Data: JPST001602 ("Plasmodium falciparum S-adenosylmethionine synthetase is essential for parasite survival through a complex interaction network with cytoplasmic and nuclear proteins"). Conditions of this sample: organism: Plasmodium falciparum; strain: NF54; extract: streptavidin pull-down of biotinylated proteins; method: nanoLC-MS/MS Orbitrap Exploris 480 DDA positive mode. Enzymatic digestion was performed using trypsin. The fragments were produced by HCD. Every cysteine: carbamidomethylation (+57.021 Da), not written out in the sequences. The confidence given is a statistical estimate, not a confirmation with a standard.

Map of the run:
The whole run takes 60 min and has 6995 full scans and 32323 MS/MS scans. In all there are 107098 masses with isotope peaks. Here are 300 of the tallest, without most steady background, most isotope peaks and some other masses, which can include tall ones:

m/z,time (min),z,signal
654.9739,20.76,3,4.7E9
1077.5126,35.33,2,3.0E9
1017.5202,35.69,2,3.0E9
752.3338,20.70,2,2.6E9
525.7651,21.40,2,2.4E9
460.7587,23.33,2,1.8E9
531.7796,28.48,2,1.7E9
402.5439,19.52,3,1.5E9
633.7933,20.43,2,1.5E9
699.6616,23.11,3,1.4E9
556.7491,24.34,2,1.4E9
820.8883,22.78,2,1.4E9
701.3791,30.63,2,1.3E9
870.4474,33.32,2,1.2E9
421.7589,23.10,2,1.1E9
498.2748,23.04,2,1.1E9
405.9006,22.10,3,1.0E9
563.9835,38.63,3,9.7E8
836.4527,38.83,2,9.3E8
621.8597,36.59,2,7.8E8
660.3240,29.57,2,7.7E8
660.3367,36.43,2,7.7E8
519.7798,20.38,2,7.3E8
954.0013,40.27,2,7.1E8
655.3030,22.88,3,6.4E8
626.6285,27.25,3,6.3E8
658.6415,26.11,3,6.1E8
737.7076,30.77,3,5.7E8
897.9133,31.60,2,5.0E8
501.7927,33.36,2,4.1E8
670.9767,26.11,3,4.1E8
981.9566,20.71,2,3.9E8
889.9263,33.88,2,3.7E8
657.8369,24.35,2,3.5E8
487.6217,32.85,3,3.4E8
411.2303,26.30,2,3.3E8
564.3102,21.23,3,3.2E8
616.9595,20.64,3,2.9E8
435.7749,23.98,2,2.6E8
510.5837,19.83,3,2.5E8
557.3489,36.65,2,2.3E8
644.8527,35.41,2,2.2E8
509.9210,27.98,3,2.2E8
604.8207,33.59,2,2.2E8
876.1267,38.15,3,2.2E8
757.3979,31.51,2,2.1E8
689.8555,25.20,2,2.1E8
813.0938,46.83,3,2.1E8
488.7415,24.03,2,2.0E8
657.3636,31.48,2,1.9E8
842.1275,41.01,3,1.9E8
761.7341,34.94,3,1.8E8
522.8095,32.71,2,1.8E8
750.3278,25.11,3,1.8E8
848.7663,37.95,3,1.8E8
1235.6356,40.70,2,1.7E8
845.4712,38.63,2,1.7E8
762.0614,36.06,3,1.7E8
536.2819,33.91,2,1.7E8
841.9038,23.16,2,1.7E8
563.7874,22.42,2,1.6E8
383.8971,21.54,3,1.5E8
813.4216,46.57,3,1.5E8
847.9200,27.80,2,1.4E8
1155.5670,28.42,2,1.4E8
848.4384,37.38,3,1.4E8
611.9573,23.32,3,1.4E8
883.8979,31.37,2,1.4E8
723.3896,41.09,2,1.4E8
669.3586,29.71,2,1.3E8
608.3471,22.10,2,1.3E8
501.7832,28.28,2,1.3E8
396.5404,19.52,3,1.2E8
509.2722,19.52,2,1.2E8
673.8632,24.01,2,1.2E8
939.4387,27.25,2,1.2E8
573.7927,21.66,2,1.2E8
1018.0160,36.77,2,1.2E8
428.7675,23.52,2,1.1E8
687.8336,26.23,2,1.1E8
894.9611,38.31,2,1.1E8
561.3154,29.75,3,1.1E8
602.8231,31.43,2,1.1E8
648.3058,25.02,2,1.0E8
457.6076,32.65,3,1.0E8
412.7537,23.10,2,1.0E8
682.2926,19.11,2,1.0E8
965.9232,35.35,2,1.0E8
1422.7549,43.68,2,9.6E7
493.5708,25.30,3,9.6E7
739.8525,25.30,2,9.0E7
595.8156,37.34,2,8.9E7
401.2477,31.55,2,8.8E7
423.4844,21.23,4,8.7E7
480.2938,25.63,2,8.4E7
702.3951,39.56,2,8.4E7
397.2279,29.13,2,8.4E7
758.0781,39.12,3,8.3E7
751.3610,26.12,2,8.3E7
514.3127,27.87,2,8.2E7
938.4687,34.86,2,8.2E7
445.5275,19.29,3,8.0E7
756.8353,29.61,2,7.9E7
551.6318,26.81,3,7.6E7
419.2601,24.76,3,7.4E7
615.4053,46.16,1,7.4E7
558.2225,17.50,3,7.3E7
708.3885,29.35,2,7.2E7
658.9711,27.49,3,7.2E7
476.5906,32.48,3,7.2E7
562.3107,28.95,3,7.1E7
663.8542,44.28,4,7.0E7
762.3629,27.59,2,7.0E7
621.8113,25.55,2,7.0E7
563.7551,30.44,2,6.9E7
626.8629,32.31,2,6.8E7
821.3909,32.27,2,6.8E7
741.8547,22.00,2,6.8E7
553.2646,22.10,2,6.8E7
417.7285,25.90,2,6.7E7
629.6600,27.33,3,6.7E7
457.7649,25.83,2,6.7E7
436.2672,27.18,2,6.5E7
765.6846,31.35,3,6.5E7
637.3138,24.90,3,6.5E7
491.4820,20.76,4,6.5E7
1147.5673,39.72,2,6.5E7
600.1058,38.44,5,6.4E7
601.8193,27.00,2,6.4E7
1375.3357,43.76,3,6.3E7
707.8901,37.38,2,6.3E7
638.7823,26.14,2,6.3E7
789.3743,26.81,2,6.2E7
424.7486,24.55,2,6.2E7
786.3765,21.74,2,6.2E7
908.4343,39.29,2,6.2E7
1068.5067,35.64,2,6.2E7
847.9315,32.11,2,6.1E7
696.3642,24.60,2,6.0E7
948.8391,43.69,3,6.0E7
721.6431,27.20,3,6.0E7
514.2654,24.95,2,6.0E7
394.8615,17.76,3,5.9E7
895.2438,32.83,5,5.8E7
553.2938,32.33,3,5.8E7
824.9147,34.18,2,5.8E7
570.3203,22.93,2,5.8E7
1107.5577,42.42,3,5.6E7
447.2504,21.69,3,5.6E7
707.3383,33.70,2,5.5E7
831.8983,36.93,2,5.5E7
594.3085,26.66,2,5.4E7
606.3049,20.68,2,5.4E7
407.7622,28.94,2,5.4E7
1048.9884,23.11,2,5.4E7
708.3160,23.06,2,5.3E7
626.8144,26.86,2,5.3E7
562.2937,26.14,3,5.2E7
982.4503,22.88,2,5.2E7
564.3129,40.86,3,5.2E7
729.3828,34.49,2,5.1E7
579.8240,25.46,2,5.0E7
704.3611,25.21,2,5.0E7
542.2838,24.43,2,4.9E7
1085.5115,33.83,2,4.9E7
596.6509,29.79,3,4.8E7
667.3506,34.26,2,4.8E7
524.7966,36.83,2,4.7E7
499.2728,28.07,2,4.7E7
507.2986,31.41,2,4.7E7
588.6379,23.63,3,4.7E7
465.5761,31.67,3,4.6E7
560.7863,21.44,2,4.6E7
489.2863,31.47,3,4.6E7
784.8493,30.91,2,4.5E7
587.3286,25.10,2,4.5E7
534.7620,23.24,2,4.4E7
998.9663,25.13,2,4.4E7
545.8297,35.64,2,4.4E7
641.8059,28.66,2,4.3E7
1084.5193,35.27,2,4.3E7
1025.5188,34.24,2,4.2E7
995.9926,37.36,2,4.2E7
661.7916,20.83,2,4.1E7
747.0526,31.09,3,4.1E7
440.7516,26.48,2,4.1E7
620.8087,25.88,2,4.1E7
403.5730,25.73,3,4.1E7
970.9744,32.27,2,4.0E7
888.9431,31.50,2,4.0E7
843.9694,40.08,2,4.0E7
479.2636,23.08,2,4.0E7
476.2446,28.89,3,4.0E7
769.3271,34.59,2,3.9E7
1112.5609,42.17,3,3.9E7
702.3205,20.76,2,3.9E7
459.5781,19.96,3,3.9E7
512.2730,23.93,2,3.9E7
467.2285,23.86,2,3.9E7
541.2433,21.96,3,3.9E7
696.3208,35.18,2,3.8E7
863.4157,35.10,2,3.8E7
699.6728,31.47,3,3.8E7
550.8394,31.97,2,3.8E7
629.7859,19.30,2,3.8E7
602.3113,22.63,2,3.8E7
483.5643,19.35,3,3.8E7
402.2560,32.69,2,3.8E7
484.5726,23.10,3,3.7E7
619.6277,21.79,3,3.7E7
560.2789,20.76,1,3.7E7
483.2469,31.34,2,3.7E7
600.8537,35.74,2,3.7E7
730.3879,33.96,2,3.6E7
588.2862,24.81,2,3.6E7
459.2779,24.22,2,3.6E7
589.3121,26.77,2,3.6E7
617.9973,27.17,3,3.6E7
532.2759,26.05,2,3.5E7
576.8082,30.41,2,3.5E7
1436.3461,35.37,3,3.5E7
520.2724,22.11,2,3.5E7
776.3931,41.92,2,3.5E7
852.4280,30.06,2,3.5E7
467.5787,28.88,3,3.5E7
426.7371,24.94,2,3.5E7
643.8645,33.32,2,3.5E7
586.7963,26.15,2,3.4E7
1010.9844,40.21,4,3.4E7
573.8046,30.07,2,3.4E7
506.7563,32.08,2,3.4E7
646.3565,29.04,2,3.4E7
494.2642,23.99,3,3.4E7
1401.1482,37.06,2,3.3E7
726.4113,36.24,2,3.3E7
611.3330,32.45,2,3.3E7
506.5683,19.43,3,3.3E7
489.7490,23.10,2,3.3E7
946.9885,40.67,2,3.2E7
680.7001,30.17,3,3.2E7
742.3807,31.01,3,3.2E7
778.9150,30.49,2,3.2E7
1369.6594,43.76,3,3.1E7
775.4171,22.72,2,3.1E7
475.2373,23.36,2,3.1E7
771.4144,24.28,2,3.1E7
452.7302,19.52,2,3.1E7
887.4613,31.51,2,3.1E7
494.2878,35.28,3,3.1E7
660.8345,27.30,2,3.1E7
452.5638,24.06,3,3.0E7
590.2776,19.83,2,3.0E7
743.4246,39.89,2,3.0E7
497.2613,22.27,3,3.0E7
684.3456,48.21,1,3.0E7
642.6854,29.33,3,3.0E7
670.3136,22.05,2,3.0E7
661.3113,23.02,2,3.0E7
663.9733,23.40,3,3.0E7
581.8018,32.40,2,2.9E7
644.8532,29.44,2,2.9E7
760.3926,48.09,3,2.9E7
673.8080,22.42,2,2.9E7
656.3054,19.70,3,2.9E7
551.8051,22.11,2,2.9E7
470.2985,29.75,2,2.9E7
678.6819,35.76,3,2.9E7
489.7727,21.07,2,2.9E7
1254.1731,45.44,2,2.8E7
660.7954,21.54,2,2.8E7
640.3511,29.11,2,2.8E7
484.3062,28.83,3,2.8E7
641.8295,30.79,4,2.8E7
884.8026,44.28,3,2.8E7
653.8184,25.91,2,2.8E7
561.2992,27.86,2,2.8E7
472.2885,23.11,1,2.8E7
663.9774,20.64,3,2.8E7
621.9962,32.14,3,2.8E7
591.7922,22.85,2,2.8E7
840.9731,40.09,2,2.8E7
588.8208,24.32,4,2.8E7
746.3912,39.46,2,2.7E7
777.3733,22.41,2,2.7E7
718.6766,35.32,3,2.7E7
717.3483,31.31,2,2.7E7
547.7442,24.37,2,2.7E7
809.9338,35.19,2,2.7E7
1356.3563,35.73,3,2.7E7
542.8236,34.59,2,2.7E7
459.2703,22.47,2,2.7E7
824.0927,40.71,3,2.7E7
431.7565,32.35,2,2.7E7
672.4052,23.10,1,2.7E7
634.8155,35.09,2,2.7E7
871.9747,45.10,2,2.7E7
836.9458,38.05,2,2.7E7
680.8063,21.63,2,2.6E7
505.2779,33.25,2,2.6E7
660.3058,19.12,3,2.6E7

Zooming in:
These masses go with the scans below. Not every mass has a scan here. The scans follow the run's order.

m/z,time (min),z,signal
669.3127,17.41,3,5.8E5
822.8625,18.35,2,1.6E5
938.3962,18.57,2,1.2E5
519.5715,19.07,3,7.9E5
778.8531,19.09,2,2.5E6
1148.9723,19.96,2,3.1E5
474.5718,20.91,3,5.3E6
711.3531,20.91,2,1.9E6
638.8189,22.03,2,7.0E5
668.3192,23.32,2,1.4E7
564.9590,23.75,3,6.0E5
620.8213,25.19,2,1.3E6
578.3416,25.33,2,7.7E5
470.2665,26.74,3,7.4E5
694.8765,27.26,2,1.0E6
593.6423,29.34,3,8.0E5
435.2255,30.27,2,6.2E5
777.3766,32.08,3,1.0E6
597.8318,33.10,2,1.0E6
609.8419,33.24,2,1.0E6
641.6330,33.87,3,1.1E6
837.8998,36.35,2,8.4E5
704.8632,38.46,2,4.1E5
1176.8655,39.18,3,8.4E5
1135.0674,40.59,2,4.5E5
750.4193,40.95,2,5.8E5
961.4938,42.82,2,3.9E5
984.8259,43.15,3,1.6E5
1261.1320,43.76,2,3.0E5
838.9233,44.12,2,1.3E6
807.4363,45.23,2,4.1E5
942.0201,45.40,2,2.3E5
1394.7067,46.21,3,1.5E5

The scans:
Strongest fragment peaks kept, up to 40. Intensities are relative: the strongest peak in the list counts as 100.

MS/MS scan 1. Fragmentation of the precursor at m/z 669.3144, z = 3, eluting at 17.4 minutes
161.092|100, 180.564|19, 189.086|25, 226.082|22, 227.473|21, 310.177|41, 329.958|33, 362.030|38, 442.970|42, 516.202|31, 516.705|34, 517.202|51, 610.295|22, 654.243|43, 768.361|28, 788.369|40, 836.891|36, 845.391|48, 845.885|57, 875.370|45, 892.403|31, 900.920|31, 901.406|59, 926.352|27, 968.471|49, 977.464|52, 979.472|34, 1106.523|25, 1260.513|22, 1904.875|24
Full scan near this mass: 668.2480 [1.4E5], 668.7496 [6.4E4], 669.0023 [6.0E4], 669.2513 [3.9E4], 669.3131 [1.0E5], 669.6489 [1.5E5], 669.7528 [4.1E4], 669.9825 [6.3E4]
Likeliest peptide: TSQNENINHSLNDQTYK 0.99
Fragment annotation:
- y2+, 310.177
- y6+, 768.361
- y8+, 968.471
- y10++, 610.295
- y13++, 788.369
- y14++, 845.391
- y16+, 1904.875
- b2+, 189.086
- b8+, 901.406
- y14-NH3++, 836.891
- y15-NH3++, 900.920
- a2+, 161.092

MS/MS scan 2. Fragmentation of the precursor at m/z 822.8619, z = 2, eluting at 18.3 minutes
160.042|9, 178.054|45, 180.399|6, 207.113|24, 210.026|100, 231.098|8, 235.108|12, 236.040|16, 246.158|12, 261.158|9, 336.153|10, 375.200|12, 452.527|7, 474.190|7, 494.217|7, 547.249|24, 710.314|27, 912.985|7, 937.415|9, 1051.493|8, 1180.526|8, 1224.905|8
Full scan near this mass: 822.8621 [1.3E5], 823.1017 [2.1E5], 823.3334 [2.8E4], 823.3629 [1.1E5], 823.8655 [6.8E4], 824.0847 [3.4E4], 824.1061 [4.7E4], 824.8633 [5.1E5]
Likeliest peptide: AYTEENNIYGDNNK 0.99
Fragment annotation:
- y2+, 261.158
- y3+, 375.200
- y5+, 547.249
- y6+, 710.314
- y9+, 1051.493
- y10+, 1180.526
- b2+, 235.108
- b3+, 336.153
- a2+, 207.113

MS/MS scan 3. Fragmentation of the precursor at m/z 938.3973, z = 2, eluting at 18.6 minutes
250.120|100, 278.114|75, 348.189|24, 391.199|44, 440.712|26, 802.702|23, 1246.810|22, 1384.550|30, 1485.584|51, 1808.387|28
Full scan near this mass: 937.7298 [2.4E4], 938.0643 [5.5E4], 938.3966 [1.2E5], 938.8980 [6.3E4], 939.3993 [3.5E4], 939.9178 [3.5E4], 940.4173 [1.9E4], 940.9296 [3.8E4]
Likeliest peptide: NYITYDNDHDNYSNK 0.90
Fragment annotation:
- y3+, 348.189
- y11+, 1384.550
- y12+, 1485.584
- b2+, 278.114
- b3+, 391.199
- a2+, 250.120

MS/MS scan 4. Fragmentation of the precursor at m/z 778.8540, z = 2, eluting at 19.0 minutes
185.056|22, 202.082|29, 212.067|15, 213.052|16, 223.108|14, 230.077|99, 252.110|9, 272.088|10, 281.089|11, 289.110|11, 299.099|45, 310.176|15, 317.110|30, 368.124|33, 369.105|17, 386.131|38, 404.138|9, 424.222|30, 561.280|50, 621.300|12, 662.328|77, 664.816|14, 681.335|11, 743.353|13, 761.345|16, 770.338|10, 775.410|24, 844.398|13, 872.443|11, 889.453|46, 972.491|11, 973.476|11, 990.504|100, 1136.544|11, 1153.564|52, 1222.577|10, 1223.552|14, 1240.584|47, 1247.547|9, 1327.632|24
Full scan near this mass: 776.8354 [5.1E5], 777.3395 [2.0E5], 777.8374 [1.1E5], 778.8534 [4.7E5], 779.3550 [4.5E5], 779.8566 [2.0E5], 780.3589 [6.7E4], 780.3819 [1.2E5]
Likeliest peptide: DNSSYTNITHNYK 0.99
Fragment annotation:
- y2+, 310.176
- y3+, 424.222
- y4+, 561.280
- y5+, 662.328
- y6+, 775.410
- y7+, 889.453
- y8+, 990.504
- y9+, 1153.564
- y10+, 1240.584
- y11+, 1327.632
- b2+, 230.077
- b3+, 317.110
- b4+, 404.138
- b11+, 1247.547
- y8-H2O+, 972.491
- y8-NH3+, 973.476
- y9-NH3+, 1136.544
- y10-H2O+, 1222.577
- b2-H2O+, 212.067
- b2-NH3+, 213.052
- b3-H2O+, 299.099
- b4-H2O+, 386.131
- a2+, 202.082
- a3+, 289.110
- precursor-NH3++, 770.338
- internal HN, 252.110

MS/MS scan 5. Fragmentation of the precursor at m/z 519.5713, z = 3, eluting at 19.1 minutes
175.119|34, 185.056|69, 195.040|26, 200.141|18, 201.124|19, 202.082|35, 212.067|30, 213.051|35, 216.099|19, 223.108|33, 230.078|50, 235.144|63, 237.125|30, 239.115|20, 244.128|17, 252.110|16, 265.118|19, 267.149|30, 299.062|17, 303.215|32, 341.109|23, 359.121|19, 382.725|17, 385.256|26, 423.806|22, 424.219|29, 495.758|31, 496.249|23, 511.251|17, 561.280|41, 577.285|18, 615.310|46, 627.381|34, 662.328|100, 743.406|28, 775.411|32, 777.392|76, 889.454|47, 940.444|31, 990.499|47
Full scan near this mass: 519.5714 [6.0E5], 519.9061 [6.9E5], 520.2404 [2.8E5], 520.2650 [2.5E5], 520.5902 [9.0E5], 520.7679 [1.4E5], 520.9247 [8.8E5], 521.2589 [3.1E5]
The same neutral mass as scan 4, in a different charge state and at about the same time. Recurring here: scan 4's b2+, y3+, y4+, y5+, y6+, y7+ and y8+.
Likeliest peptide: DNSSYTNITHNYK 0.99
Fragment annotation:
- y3+, 424.219
- y4+, 561.280
- y5+, 662.328
- y6+, 775.411
- y7+, 889.454
- y8+, 990.499
- y8++, 495.758
- y9++, 577.285
- b2+, 230.078
- b2-H2O+, 212.067
- b2-NH3+, 213.051
- a2+, 202.082

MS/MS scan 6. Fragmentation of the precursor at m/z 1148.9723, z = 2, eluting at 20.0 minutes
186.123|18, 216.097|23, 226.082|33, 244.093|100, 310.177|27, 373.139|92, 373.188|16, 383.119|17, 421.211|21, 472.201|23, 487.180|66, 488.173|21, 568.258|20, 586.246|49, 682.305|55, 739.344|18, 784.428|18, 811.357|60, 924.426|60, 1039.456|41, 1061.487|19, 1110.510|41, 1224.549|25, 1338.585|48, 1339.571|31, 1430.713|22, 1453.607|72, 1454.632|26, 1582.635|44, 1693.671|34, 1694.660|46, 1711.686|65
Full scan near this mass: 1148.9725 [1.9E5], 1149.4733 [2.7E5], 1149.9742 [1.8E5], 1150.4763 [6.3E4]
Likeliest peptide: NEENVEEDNNADLENEEYK 0.99
Fragment annotation:
- y2+, 310.177
- y4+, 568.258
- y5+, 682.305
- y6+, 811.357
- y7+, 924.426
- y8+, 1039.456
- y9+, 1110.510
- y10+, 1224.549
- y11+, 1338.585
- y12+, 1453.607
- y13+, 1582.635
- y14+, 1711.686
- b2+, 244.093
- b3+, 373.139
- b4+, 487.180
- b5+, 586.246
- y3-H2O+, 421.211
- y14-H2O+, 1693.671
- y14-NH3+, 1694.660
- b2-H2O+, 226.082
- a2+, 216.097
- internal EENV, 472.201

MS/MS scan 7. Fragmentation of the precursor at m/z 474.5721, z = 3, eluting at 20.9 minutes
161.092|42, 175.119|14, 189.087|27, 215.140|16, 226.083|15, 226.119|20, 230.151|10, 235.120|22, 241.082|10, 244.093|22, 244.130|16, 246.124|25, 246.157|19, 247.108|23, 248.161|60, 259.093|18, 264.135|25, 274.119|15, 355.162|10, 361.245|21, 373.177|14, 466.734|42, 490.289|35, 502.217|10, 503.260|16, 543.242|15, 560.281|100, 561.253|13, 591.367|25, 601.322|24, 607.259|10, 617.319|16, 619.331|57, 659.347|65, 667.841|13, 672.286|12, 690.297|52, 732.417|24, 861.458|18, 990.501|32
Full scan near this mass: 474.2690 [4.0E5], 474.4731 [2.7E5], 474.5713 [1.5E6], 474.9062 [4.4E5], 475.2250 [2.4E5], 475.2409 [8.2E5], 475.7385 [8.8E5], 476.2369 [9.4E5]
Likeliest peptide: STDKEEIEELTK 0.99
Fragment annotation:
- y2+, 248.161
- y3+, 361.245
- y4+, 490.289
- y5+, 619.331
- y6+, 732.417
- y7+, 861.458
- y8+, 990.501
- y10++, 617.319
- y11++, 667.841
- b2+, 189.087
- b5+, 561.253
- b6+, 690.297
- y2-H2O+, 230.151
- y5-H2O+, 601.322
- b5-H2O+, 543.242
- b6-H2O+, 672.286
- a2+, 161.092
- internal LT, 215.140
- internal EE-H2O, 241.082
- internal DK, 244.130
- internal EE, 259.093
- internal DKEE, 502.217

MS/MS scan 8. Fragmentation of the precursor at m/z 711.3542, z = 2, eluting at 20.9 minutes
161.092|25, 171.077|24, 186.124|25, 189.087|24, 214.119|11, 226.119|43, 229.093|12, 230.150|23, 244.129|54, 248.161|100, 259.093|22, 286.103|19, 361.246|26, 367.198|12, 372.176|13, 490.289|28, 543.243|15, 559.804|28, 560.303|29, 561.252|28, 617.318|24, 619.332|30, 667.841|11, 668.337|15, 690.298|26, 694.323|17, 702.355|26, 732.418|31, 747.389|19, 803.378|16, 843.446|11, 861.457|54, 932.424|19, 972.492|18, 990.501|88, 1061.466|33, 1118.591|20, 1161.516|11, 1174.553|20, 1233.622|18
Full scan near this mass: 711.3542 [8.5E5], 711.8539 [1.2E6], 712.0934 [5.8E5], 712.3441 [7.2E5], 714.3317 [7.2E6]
The same neutral mass as scan 7, in a different charge state and at about the same time. Shared peaks include that scan's y3+, y4+, y5+, y6+, y7+, y8+, y10++ and y11++.
Likeliest peptide: STDKEEIEELTK 0.99
Fragment annotation:
- y2+, 248.161
- y3+, 361.246
- y4+, 490.289
- y5+, 619.332
- y6+, 732.418
- y7+, 861.457
- y8+, 990.501
- y9+, 1118.591
- y9++, 559.804
- y10+, 1233.622
- y10++, 617.318
- y11++, 667.841
- b2+, 189.087
- b5+, 561.252
- b6+, 690.298
- b7+, 803.378
- b8+, 932.424
- b9+, 1061.466
- b10+, 1174.553
- y2-H2O+, 230.150
- y7-H2O+, 843.446
- y8-H2O+, 972.492
- b2-H2O+, 171.077
- b3-H2O+, 286.103
- b5-H2O+, 543.243
- a2+, 161.092
- precursor-H2O++, 702.355
- internal DK, 244.129
- internal EE, 259.093
- internal EEI, 372.176
- y9++ 13C, 560.303
- y11++ 13C, 668.337

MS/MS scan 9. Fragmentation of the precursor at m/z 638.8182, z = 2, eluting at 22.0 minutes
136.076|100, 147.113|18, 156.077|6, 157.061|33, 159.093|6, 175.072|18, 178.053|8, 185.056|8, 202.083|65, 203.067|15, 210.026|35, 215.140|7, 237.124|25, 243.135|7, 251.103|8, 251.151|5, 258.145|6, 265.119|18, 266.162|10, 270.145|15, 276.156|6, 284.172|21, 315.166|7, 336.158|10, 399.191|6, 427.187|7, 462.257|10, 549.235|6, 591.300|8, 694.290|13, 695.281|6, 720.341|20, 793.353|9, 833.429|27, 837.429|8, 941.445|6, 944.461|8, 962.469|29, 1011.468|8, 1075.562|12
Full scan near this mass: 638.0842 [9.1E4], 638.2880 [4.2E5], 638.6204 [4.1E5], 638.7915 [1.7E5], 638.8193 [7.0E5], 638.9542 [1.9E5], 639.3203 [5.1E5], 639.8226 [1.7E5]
Likeliest peptide: SNIEIEESVEK 0.99
Fragment annotation:
- y1+, 147.113
- y2+, 276.156
- y4+, 462.257
- y5+, 591.300
- y6+, 720.341
- y7+, 833.429
- y8+, 962.469
- y9+, 1075.562
- b2+, 202.083
- b3+, 315.166
- y2-H2O+, 258.145
- y8-H2O+, 944.461
- b2-NH3+, 185.056
- b4-NH3+, 427.187

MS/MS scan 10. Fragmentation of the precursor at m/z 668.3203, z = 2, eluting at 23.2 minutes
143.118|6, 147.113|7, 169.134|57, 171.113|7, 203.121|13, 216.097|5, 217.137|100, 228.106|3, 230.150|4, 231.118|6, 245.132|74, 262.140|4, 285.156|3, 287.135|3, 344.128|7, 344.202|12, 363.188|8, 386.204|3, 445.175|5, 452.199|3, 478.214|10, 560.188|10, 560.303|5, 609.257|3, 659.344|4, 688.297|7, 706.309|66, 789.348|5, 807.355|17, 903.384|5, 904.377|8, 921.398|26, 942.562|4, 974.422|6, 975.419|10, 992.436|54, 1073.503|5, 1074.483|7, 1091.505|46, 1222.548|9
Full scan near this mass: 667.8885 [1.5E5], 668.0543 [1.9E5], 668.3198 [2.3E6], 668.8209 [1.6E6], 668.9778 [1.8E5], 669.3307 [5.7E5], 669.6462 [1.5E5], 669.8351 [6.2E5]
Likeliest peptide: IMVANTPMDTDK 0.99
Fragment annotation:
- y1+, 147.113
- y2+, 262.140
- y3+, 363.188
- y4+, 478.214
- y5+, 609.257
- y6+, 706.309
- y7+, 807.355
- y8+, 921.398
- y9+, 992.436
- y10+, 1091.505
- y11+, 1222.548
- b2+, 245.132
- b3+, 344.202
- y6-H2O+, 688.297
- y7-H2O+, 789.348
- y8-H2O+, 903.384
- y8-NH3+, 904.377
- y8-H2O++, 452.199
- y9-H2O+, 974.422
- y10-H2O+, 1073.503
- a2+, 217.137
- internal VA-CO, 143.118
- internal VA, 171.113
- internal MV-CO, 203.121
- internal NT, 216.097
- internal MV, 231.118
- internal VAN, 285.156
- internal ANT, 287.135
- internal PMD, 344.128
- internal VANT, 386.204
- internal TPMD, 445.175

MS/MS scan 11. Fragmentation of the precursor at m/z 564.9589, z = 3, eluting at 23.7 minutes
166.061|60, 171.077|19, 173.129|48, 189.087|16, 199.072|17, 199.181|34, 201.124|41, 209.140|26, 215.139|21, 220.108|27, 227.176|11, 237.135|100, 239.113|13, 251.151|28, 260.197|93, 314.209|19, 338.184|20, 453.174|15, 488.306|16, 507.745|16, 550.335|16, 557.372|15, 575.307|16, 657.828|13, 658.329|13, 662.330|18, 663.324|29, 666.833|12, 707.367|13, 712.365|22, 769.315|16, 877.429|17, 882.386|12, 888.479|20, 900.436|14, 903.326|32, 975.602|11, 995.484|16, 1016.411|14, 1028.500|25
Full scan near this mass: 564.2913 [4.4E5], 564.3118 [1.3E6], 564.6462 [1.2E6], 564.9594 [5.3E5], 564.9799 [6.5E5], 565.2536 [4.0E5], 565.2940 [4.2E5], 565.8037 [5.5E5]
Likeliest peptide: ESNDGNTPHASPLIIK 0.60
Fragment annotation:
- y2+, 260.197
- y9+, 975.602
- y9++, 488.306
- b2-H2O+, 199.072
- a2+, 189.087
Looks chimeric with: VHTVLISTQHAEDIK (3+, m/z 564.31): b2+ 237.135, b3+ 338.184, b5+ 550.335, y5+ 575.307, y6+ 712.365, y9+ 1028.500

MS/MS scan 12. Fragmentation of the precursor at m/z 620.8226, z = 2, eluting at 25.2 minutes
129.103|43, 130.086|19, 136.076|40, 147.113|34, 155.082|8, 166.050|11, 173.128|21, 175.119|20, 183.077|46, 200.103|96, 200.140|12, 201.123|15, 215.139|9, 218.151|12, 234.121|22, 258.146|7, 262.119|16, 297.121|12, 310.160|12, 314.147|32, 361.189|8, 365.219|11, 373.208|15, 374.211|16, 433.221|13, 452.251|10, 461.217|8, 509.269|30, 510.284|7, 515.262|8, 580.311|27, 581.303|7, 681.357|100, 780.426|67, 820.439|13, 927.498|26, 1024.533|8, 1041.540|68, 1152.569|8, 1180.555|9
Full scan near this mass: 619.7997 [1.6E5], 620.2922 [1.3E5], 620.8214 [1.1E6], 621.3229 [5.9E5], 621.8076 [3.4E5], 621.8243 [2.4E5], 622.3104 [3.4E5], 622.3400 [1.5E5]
Likeliest peptide: AQNFVTAGSFAK 0.99
Fragment annotation:
- y1+, 147.113
- y2+, 218.151
- y3+, 365.219
- y4+, 452.251
- y5+, 509.269
- y6+, 580.311
- y7+, 681.357
- y8+, 780.426
- y9+, 927.498
- y10+, 1041.540
- b2+, 200.103
- b3+, 314.147
- b4+, 461.217
- y1-H2O+, 129.103
- y1-NH3+, 130.086
- y2-H2O+, 200.140
- y2-NH3+, 201.123
- y11-NH3+, 1152.569
- b2-NH3+, 183.077
- b3-NH3+, 297.121
- a4+, 433.221
- internal NF, 262.119
- internal NFV, 361.189

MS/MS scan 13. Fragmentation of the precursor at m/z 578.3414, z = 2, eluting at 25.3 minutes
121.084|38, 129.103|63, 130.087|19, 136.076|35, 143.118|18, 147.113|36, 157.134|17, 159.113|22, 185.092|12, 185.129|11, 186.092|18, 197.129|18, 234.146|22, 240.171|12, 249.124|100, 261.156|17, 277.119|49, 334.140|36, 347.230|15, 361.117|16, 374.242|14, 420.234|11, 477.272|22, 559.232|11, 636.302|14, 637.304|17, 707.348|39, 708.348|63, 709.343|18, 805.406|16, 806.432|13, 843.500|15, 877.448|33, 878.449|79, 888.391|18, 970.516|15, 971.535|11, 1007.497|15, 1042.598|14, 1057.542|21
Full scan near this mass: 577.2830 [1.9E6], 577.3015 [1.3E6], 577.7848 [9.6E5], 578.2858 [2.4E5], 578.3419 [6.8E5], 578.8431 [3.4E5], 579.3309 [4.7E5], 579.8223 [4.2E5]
Likeliest peptide: IAQNELLLNK 0.99
Fragment annotation:
- y1+, 147.113
- y2+, 261.156
- y3+, 374.242
- y7+, 843.500
- y8+, 971.535
- y9+, 1042.598
- b2+, 185.129
- y1-H2O+, 129.103
- y1-NH3+, 130.087
- y8-H2O++, 477.272
- a2+, 157.134
Looks chimeric with: FEGIACEISK (2+, m/z 577.28): y2+ 234.146, b2+ 277.119, b3+ 334.140, y3+ 347.230, y5+ 636.302, y8+ 877.448

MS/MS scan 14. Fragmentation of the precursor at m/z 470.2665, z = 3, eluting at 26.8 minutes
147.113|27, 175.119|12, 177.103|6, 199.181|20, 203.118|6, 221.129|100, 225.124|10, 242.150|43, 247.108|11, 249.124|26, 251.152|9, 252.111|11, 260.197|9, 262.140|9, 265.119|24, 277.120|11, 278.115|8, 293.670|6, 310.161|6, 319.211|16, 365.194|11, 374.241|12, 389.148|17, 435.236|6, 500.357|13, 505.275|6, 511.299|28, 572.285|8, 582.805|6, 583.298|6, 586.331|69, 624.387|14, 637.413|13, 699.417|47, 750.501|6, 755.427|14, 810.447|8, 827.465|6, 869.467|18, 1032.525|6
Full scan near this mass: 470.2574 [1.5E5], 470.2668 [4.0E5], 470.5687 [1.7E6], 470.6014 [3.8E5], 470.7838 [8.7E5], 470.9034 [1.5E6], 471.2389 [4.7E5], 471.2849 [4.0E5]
Likeliest peptide: ILQDINHLSIDK 0.55
Fragment annotation:
- y1+, 147.113
- y2+, 262.140
- y10-H2O++, 582.805
- y10-NH3++, 583.298
- a2+, 199.181
Looks chimeric with: TFEYNMIHNIK (3+, m/z 470.57): b2+ 249.124, y2+ 260.197, y3+ 374.241, y4+ 511.299, y5+ 624.387, y6+ 755.427, y7+ 869.467, y8+ 1032.525

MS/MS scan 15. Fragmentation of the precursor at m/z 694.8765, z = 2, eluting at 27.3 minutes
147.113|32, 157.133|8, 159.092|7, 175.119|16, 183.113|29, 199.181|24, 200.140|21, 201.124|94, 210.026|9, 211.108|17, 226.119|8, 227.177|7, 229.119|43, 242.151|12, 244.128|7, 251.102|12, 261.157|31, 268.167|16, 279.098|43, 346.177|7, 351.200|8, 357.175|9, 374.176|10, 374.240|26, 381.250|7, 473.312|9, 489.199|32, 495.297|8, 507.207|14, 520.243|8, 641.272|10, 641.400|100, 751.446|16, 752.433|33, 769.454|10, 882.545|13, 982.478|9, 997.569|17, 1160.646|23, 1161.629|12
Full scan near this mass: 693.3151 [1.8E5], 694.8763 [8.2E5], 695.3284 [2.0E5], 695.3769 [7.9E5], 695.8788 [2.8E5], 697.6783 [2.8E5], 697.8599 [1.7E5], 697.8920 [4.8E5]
Likeliest peptide: EVYDIQPAVINK 0.99
Fragment annotation:
- y1+, 147.113
- y2+, 261.157
- y3+, 374.240
- y4+, 473.312
- y6+, 641.400
- y7+, 769.454
- y8+, 882.545
- y9+, 997.569
- y10+, 1160.646
- b2+, 229.119
- b4+, 507.207
- y2-NH3+, 244.128
- y7-NH3+, 752.433
- b2-H2O+, 211.108
- b3-H2O+, 374.176
- b4-H2O+, 489.199
- a2+, 201.124
- internal QP, 226.119
- internal IQ, 242.151
- internal YD-CO, 251.102
- internal PAV, 268.167
- internal YD, 279.098
- internal DIQ, 357.175
- internal PAVI, 381.250
- internal PAVIN, 495.297
- internal YDIQ, 520.243

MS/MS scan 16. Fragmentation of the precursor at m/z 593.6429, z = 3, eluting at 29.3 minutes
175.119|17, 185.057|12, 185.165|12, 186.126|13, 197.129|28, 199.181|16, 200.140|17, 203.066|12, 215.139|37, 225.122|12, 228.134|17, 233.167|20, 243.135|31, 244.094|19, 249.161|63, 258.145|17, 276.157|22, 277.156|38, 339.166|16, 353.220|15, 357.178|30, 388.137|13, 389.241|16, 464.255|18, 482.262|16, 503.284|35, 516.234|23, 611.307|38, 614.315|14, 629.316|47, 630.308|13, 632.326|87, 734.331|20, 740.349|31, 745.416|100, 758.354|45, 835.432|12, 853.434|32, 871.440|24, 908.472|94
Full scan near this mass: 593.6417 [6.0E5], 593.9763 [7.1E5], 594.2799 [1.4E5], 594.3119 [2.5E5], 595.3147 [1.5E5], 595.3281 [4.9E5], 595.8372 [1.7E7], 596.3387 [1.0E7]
Likeliest peptide: EIKEEEIYLENLEK 0.99
Fragment annotation:
- y2+, 276.157
- y3+, 389.241
- y4+, 503.284
- y5+, 632.326
- y6+, 745.416
- y7+, 908.472
- b2+, 243.135
- b5+, 629.316
- b6+, 758.354
- b7+, 871.440
- y2-H2O+, 258.145
- y5-H2O+, 614.315
- b2-H2O+, 225.122
- b3-H2O+, 353.220
- b4-H2O+, 482.262
- b5-H2O+, 611.307
- b6-H2O+, 740.349
- b7-H2O+, 853.434
- b10-NH3++, 630.308
- a2+, 215.139
- internal NL-CO, 200.140
- internal NL, 228.134
- internal EN, 244.094
- internal IY-CO, 249.161
- internal IY, 277.156
- internal LEN-H2O, 339.166
- internal LEN, 357.178
- internal EEE, 388.137
- internal KEEE, 516.234

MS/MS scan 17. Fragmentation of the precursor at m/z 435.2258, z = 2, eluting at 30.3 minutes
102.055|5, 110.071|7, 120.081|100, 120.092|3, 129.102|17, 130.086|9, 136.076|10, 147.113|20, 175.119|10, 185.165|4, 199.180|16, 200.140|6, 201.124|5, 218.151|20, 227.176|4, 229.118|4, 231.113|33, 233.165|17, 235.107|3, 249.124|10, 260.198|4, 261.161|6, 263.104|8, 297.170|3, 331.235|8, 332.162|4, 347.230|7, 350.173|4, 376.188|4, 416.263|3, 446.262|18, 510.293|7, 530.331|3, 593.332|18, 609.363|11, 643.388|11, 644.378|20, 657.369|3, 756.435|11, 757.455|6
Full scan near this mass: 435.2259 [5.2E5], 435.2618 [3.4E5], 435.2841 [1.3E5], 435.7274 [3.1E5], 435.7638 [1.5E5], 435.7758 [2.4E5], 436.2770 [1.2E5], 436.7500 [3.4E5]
Likeliest peptide: EFFDLAK 0.98
Fragment annotation:
- y1+, 147.113
- y2+, 218.151
- y3+, 331.235
- y4+, 446.262
- y5+, 593.332
- y5++, 297.170
- y1-H2O+, 129.102
- y1-NH3+, 130.086
- y2-H2O+, 200.140
- y2-NH3+, 201.124
- a1+, 102.055
- a2+, 249.124
- internal DL, 229.118
- internal FD-CO, 235.107
- internal FD, 263.104
- internal FDL, 376.188
- immonium F, 120.081

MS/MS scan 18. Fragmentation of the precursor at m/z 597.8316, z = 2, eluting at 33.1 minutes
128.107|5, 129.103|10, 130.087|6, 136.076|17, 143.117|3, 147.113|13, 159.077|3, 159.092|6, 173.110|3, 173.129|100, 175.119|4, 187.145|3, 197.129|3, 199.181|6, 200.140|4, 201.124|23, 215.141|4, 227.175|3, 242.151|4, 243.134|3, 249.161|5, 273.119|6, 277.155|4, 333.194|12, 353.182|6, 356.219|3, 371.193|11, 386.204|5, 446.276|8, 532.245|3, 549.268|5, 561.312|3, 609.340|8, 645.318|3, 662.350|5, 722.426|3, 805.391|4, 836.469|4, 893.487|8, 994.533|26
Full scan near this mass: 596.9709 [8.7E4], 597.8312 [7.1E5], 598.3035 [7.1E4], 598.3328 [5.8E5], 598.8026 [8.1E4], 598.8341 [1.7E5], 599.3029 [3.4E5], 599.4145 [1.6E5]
Likeliest peptide: SITGNIYLWK 0.99
Fragment annotation:
- y1+, 147.113
- y2+, 333.194
- y3+, 446.276
- y4+, 609.340
- y5+, 722.426
- y6+, 836.469
- y7+, 893.487
- y8+, 994.533
- b2+, 201.124
- y1-H2O+, 129.103
- y1-NH3+, 130.087
- a2+, 173.129
- internal TG, 159.077
- internal IT-CO, 187.145
- internal IT-H2O, 197.129
- internal IT, 215.141
- internal IY-CO, 249.161
- internal TGN, 273.119
- internal IY, 277.155
- internal ITGN, 386.204
- immonium Y, 136.076
- immonium W, 159.092

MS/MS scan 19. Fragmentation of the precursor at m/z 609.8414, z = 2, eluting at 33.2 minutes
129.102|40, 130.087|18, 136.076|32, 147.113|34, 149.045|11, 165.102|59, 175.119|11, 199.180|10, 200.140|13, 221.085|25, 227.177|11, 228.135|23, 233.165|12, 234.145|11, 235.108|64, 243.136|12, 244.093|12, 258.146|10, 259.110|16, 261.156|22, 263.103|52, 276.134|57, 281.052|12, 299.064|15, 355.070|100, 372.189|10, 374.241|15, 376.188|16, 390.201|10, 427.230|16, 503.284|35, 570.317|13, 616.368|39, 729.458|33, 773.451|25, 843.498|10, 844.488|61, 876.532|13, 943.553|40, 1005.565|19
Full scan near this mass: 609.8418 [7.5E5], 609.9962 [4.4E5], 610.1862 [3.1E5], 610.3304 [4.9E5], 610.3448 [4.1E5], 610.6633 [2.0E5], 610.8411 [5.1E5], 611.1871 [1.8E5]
Likeliest peptide: FQVDILEVQK 0.99
Fragment annotation:
- y1+, 147.113
- y3+, 374.241
- y4+, 503.284
- y5+, 616.368
- y6+, 729.458
- y7+, 844.488
- y8+, 943.553
- b2+, 276.134
- y1-H2O+, 129.102
- y1-NH3+, 130.087
- y2-NH3+, 258.146
- b2-NH3+, 259.110

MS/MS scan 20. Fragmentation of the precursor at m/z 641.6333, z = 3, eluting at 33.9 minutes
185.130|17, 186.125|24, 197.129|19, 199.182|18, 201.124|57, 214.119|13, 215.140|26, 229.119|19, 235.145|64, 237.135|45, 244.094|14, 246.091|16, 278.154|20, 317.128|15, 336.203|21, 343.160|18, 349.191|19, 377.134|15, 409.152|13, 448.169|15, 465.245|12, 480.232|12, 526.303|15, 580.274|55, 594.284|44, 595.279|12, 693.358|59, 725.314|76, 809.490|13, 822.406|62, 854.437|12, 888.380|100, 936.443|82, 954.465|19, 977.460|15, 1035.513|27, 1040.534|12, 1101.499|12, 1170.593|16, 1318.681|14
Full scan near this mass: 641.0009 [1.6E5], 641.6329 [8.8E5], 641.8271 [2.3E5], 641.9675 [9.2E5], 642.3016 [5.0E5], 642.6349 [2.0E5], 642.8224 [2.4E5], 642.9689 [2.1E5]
Likeliest peptide: VHVEDLENVYMNMAMK 0.99
Fragment annotation:
- y2+, 278.154
- y3+, 349.191
- y4+, 480.232
- y6+, 725.314
- y7+, 888.380
- y9+, 1101.499
- b2+, 237.135
- b3+, 336.203
- b4+, 465.245
- b5+, 580.274
- b6+, 693.358
- b7+, 822.406
- b8+, 936.443
- b9+, 1035.513
- internal NV-CO, 186.125
- internal VE-CO, 201.124
- internal NV, 214.119
- internal VE, 229.119
- internal EN, 244.094
- internal MN, 246.091
- internal NMA, 317.128
- internal ENV, 343.160
- internal MNM, 377.134
- internal YMN, 409.152
- internal MNMA, 448.169

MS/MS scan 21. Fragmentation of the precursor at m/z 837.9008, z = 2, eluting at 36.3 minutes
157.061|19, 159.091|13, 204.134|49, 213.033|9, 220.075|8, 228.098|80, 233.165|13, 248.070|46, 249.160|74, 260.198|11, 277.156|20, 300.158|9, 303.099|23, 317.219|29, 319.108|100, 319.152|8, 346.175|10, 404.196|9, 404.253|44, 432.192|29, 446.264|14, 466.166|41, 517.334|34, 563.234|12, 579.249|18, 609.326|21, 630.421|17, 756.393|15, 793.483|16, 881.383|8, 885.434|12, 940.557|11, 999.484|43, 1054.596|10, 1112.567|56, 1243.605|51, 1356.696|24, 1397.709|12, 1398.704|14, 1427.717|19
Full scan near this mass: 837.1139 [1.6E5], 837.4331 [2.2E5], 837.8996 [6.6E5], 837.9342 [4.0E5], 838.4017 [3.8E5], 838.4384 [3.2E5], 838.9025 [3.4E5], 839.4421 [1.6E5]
Likeliest peptide: SCALMINEFYEGIK 0.99
Fragment annotation:
- y2+, 260.198
- y3+, 317.219
- y4+, 446.264
- y5+, 609.326
- y6+, 756.393
- y7+, 885.434
- y8+, 999.484
- y9+, 1112.567
- y10+, 1243.605
- y11+, 1356.696
- y12+, 1427.717
- b2+, 248.070
- b3+, 319.108
- b4+, 432.192
- b5+, 563.234
- a2+, 220.075
- a4+, 404.196
- internal EGI, 300.158
Looks chimeric with: YLNDNNFYIISIGK (2+, m/z 837.43): y2+ 204.134, b2+ 277.156, y4+ 404.253, y5+ 517.334, y6+ 630.421, y7+ 793.483, b7+ 881.383, y8+ 940.557, y9+ 1054.596, y12+ 1397.709

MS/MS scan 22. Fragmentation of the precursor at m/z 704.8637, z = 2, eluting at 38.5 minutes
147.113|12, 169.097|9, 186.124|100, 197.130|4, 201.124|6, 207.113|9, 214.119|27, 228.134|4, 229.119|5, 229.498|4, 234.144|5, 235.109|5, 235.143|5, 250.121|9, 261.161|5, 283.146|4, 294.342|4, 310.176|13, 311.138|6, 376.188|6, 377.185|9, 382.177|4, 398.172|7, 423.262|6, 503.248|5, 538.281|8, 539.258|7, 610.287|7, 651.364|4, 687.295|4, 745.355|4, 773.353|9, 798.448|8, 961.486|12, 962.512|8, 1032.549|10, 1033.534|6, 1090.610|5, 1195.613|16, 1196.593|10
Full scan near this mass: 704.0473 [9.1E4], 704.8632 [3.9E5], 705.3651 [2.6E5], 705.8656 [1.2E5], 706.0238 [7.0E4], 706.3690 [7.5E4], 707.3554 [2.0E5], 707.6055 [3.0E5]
Likeliest peptide: NVYAYFIDIYK 0.99
Fragment annotation:
- y1+, 147.113
- y2+, 310.176
- y3+, 423.262
- y4+, 538.281
- y5+, 651.364
- y6+, 798.448
- y7+, 961.486
- y8+, 1032.549
- y9+, 1195.613
- b2+, 214.119
- b3+, 377.185
- a2+, 186.124
- internal ID-CO, 201.124
- internal YA-CO, 207.113
- internal ID, 229.119
- internal YA, 235.109
- internal FI, 261.161
- internal YF-CO, 283.146
- internal YF, 311.138
- internal FID, 376.188
- internal AYF, 382.177
- internal YAY, 398.172

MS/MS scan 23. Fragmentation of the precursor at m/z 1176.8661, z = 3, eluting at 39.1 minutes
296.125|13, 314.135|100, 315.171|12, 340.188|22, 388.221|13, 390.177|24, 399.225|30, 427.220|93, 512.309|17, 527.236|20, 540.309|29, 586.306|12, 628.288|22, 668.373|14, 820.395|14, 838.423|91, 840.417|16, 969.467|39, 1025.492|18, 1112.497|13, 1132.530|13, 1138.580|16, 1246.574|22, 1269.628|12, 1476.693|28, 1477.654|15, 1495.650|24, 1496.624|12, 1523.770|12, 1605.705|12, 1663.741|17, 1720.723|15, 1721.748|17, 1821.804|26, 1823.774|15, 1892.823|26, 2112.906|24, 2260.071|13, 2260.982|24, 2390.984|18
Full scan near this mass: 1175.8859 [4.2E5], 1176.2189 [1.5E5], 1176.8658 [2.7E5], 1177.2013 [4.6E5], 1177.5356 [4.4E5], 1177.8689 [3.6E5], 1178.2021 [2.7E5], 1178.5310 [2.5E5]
Likeliest peptide: SPELIGAGDQGIMFGYATDETENYMPLTHHYA 0.99
Fragment annotation:
- y3+, 390.177
- y4+, 527.236
- y5+, 628.288
- y7+, 838.423
- y8+, 969.467
- y9+, 1132.530
- y10+, 1246.574
- y13+, 1605.705
- y14+, 1720.723
- y15+, 1821.804
- y16+, 1892.823
- y18+, 2112.906
- y20+, 2390.984
- b3+, 314.135
- b4+, 427.220
- b5+, 540.309
- b7+, 668.373
- b9+, 840.417
- b11+, 1025.492
- b12+, 1138.580
- b13+, 1269.628
- y30-H2O++, 1663.741
- b3-H2O+, 296.125
- a4+, 399.225
- a5+, 512.309
- internal PEL, 340.188

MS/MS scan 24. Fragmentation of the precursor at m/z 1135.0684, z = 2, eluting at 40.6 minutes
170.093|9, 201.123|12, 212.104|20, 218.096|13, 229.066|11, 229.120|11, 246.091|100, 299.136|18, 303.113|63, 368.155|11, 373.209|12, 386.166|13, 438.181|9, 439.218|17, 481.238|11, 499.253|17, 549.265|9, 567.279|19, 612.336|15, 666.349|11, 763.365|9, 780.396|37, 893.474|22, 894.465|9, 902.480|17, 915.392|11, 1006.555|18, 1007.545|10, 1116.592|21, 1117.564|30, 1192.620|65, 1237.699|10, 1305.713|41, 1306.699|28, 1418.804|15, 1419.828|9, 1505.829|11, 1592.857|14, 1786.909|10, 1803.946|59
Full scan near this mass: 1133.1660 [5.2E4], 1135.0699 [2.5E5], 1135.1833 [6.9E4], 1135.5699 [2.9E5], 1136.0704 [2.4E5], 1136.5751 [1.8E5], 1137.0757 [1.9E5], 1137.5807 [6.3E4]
Likeliest peptide: NMGYPNSSIIGEIINVQYEK 0.99
Fragment annotation:
- y3+, 439.218
- y4+, 567.279
- y5+, 666.349
- y6+, 780.396
- y7+, 893.474
- y8+, 1006.555
- y10+, 1192.620
- y11+, 1305.713
- y12+, 1418.804
- y13+, 1505.829
- y14+, 1592.857
- y16+, 1803.946
- y16++, 902.480
- b2+, 246.091
- b3+, 303.113
- y4-H2O+, 549.265
- y6-NH3+, 763.365
- y16-NH3+, 1786.909
- b2-NH3+, 229.066
- a2+, 218.096
- internal SI, 201.123
- internal PN, 212.104
- internal PNS, 299.136
- internal PNSS, 386.166
- internal PNSSI, 499.253
- internal PNSSII, 612.336

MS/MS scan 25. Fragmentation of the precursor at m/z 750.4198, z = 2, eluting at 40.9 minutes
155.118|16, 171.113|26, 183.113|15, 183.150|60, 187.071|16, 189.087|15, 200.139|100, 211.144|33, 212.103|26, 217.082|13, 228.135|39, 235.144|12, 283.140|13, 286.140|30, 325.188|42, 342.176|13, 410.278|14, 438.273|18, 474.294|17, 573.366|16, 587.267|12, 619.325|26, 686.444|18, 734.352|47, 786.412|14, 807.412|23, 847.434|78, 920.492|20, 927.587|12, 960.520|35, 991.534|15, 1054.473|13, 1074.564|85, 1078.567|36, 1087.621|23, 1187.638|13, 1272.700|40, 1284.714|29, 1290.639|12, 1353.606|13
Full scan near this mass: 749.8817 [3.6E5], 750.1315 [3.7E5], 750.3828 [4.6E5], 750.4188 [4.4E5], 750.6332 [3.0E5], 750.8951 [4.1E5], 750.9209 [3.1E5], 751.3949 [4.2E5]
Likeliest peptide: NINACQIIVDIVK 0.99
Fragment annotation:
- y4+, 474.294
- y5+, 573.366
- y6+, 686.444
- y8+, 927.587
- y9+, 1087.621
- y11+, 1272.700
- b2+, 228.135
- b3+, 342.176
- a2+, 200.139
Looks chimeric with: VADALTNAVAHVDDMPNALSALSDLHAHK (4+, m/z 749.88): b2+ 171.113, b3+ 286.140, y7+ 807.412, y8+ 920.492, y9+ 991.534, y10+ 1078.567

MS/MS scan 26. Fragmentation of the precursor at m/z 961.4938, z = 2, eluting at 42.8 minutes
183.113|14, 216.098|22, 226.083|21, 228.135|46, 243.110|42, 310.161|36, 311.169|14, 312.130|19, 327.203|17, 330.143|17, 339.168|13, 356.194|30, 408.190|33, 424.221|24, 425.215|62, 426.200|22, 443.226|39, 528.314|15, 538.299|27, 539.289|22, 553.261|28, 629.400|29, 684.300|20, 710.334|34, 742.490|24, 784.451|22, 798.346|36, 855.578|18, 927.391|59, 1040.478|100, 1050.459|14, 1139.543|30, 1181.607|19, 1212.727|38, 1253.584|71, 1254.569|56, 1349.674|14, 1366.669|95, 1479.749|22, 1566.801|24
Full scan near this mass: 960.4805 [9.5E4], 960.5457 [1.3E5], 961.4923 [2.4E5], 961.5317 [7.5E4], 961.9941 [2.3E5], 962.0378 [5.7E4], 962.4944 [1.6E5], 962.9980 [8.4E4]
Likeliest peptide: INQSILNVIENMENYK 0.99
Fragment annotation:
- y3+, 424.221
- y4+, 553.261
- y5+, 684.300
- y6+, 798.346
- y7+, 927.391
- y8+, 1040.478
- y9+, 1139.543
- y10+, 1253.584
- y11+, 1366.669
- y12+, 1479.749
- b2+, 228.135
- b3+, 356.194
- b4+, 443.226
- b3-NH3+, 339.168
- b4-H2O+, 425.215
- b4-NH3+, 426.200
- b5-H2O+, 538.299
- internal QS, 216.098
- internal NQ, 243.110
- internal NQS-H2O, 312.130
- internal LNV, 327.203
- internal NQS, 330.143

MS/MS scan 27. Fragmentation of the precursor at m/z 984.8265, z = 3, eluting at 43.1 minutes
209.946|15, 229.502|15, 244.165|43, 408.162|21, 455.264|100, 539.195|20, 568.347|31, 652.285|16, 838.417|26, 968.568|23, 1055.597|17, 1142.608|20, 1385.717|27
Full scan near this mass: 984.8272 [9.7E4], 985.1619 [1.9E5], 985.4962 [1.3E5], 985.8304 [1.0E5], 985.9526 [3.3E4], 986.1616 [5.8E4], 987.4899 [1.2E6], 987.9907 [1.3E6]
Likeliest peptide: MFEM[+15.9949]INEGASVIDIGGESSGPFVIPNPK at M+1 0.75 / M[+15.9949]FEMINEGASVIDIGGESSGPFVIPNPK at M+1 0.10 / MFEM[+15.9949]IN[+0.9840]EGASVIDIGGESSGPFVIPNPK 0.05
Fragment annotation (first sequence):
- y2+, 244.165
- y4+, 455.264
- y5+, 568.347
- y9+, 968.568
- y10+, 1055.597
- y14+, 1385.717
- b3+, 408.162

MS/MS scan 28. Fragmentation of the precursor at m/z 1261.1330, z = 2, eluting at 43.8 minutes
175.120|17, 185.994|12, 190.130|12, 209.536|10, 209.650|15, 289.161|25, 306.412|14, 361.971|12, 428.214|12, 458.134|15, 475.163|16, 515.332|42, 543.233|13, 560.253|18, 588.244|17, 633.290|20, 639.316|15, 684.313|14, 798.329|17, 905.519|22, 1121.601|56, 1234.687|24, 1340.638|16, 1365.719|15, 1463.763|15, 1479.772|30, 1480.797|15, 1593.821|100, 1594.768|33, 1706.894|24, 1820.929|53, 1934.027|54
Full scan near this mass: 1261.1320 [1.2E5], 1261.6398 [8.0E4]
Likeliest peptide: MNDNILNINNMISENYILINR 0.99
Fragment annotation:
- y1+, 175.120
- y2+, 289.161
- y4+, 515.332
- y7+, 905.519
- y9+, 1121.601
- y10+, 1234.687
- y11+, 1365.719
- y12+, 1479.772
- y13+, 1593.821
- y14+, 1706.894
- y15+, 1820.929
- y16+, 1934.027
- b4+, 475.163
- b5+, 588.244
- b4-NH3+, 458.134
- b6-NH3+, 684.313
- a5+, 560.253

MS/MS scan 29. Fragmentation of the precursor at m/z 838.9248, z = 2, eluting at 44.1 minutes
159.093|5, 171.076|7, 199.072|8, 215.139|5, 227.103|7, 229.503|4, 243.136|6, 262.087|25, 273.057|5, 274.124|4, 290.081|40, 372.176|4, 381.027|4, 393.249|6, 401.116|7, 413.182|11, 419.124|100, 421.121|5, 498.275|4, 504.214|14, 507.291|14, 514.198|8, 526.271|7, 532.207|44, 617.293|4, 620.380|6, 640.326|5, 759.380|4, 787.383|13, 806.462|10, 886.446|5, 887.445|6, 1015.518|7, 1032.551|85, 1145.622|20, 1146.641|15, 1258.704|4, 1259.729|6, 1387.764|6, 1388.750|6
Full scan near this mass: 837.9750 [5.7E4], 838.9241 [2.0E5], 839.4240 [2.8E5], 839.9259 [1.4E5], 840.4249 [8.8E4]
Likeliest peptide: CEEIIPEWLNFVK 0.99
Fragment annotation:
- y3+, 393.249
- y4+, 507.291
- y5+, 620.380
- y6+, 806.462
- y8+, 1032.551
- y9+, 1145.622
- y10+, 1258.704
- y11+, 1387.764
- b2+, 290.081
- b3+, 419.124
- b4+, 532.207
- y8-NH3+, 1015.518
- b3-H2O+, 401.116
- b4-H2O+, 514.198
- a2+, 262.087
- a4+, 504.214
- internal EI-CO, 215.139
- internal PE, 227.103
- internal EI, 243.136
- internal EEI, 372.176
- internal PEW, 413.182
- internal PEWLNF, 787.383
- immonium W, 159.093

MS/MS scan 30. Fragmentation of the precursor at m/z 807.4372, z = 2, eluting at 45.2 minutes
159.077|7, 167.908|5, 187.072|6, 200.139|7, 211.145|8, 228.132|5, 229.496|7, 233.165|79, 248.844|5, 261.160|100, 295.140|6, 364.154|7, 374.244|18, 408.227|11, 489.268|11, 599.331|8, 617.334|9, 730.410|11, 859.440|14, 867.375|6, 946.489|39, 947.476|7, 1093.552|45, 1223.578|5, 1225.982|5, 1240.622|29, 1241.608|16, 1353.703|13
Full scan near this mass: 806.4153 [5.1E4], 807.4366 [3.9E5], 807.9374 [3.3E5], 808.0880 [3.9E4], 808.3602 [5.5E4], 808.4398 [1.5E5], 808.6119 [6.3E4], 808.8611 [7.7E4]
Likeliest peptide: LFLFFSEIQNDIK 0.99
Fragment annotation:
- y4+, 489.268
- y6+, 730.410
- y8+, 946.489
- y9+, 1093.552
- y10+, 1240.622
- y11+, 1353.703
- b2+, 261.160
- b3+, 374.244
- a2+, 233.165
- internal FLF, 408.227

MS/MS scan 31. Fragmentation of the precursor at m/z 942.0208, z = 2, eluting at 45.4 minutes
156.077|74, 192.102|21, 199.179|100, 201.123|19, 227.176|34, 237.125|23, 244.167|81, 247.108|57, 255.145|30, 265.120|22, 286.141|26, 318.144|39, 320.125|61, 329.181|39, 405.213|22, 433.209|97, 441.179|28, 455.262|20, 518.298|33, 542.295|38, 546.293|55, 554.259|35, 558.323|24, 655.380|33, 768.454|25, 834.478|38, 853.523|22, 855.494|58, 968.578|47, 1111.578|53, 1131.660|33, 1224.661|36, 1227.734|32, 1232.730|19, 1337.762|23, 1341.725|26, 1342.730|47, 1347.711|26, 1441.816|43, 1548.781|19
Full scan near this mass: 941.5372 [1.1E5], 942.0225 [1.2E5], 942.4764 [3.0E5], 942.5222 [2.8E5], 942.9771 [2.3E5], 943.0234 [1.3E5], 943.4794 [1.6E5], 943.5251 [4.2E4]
Likeliest peptide: IIDGFLINYYISNIPK 0.90
Fragment annotation:
- y2+, 244.167
- y5+, 558.323
- y7+, 834.478
- y9+, 1111.578
- y10+, 1224.661
- y11+, 1337.762
- b2+, 227.176
- b5+, 546.293
- a2+, 199.179
- a5+, 518.298
- internal IDG, 286.141
- internal DGF, 320.125
- internal IDGF, 433.209
- internal NYY, 441.179
- internal INYY, 554.259

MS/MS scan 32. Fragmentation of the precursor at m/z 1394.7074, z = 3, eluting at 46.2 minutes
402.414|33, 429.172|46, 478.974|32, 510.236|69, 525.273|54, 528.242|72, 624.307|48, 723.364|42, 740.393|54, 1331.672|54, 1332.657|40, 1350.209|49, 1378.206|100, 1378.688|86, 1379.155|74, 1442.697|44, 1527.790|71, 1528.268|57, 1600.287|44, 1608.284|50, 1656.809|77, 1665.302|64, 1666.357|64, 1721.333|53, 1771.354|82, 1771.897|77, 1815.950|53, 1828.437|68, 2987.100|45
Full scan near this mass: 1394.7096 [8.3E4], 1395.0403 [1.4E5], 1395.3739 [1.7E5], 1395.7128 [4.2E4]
Likeliest peptide: none found

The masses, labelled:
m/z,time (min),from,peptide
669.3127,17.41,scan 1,TSQNENINHSLNDQTYK
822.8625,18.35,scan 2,AYTEENNIYGDNNK
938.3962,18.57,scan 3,NYITYDNDHDNYSNK
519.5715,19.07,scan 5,DNSSYTNITHNYK
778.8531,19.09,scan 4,DNSSYTNITHNYK
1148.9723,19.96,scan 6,NEENVEEDNNADLENEEYK
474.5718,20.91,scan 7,STDKEEIEELTK
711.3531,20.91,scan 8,STDKEEIEELTK
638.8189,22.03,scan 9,SNIEIEESVEK
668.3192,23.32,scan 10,IMVANTPMDTDK
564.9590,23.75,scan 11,ESNDGNTPHASPLIIK (uncertain)
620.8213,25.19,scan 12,AQNFVTAGSFAK
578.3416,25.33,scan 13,IAQNELLLNK
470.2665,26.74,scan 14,ILQDINHLSIDK (uncertain)
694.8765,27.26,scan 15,EVYDIQPAVINK
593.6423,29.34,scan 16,EIKEEEIYLENLEK
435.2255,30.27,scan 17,EFFDLAK
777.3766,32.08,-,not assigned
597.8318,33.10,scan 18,SITGNIYLWK
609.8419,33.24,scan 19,FQVDILEVQK
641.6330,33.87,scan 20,VHVEDLENVYMNMAMK
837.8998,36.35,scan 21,SCALMINEFYEGIK
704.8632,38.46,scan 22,NVYAYFIDIYK
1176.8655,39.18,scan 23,SPELIGAGDQGIMFGYATDETENYMPLTHHYA
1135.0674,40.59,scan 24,NMGYPNSSIIGEIINVQYEK
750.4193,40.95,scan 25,NINACQIIVDIVK
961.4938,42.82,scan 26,INQSILNVIENMENYK
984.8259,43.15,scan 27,MFEM[+15.9949]INEGASVIDIGGESSGPFVIPNPK at M+1 (modification uncertain)
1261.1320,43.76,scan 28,MNDNILNINNMISENYILINR
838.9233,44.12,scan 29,CEEIIPEWLNFVK
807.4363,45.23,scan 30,LFLFFSEIQNDIK
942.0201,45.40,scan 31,IIDGFLINYYISNIPK
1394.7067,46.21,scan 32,not assigned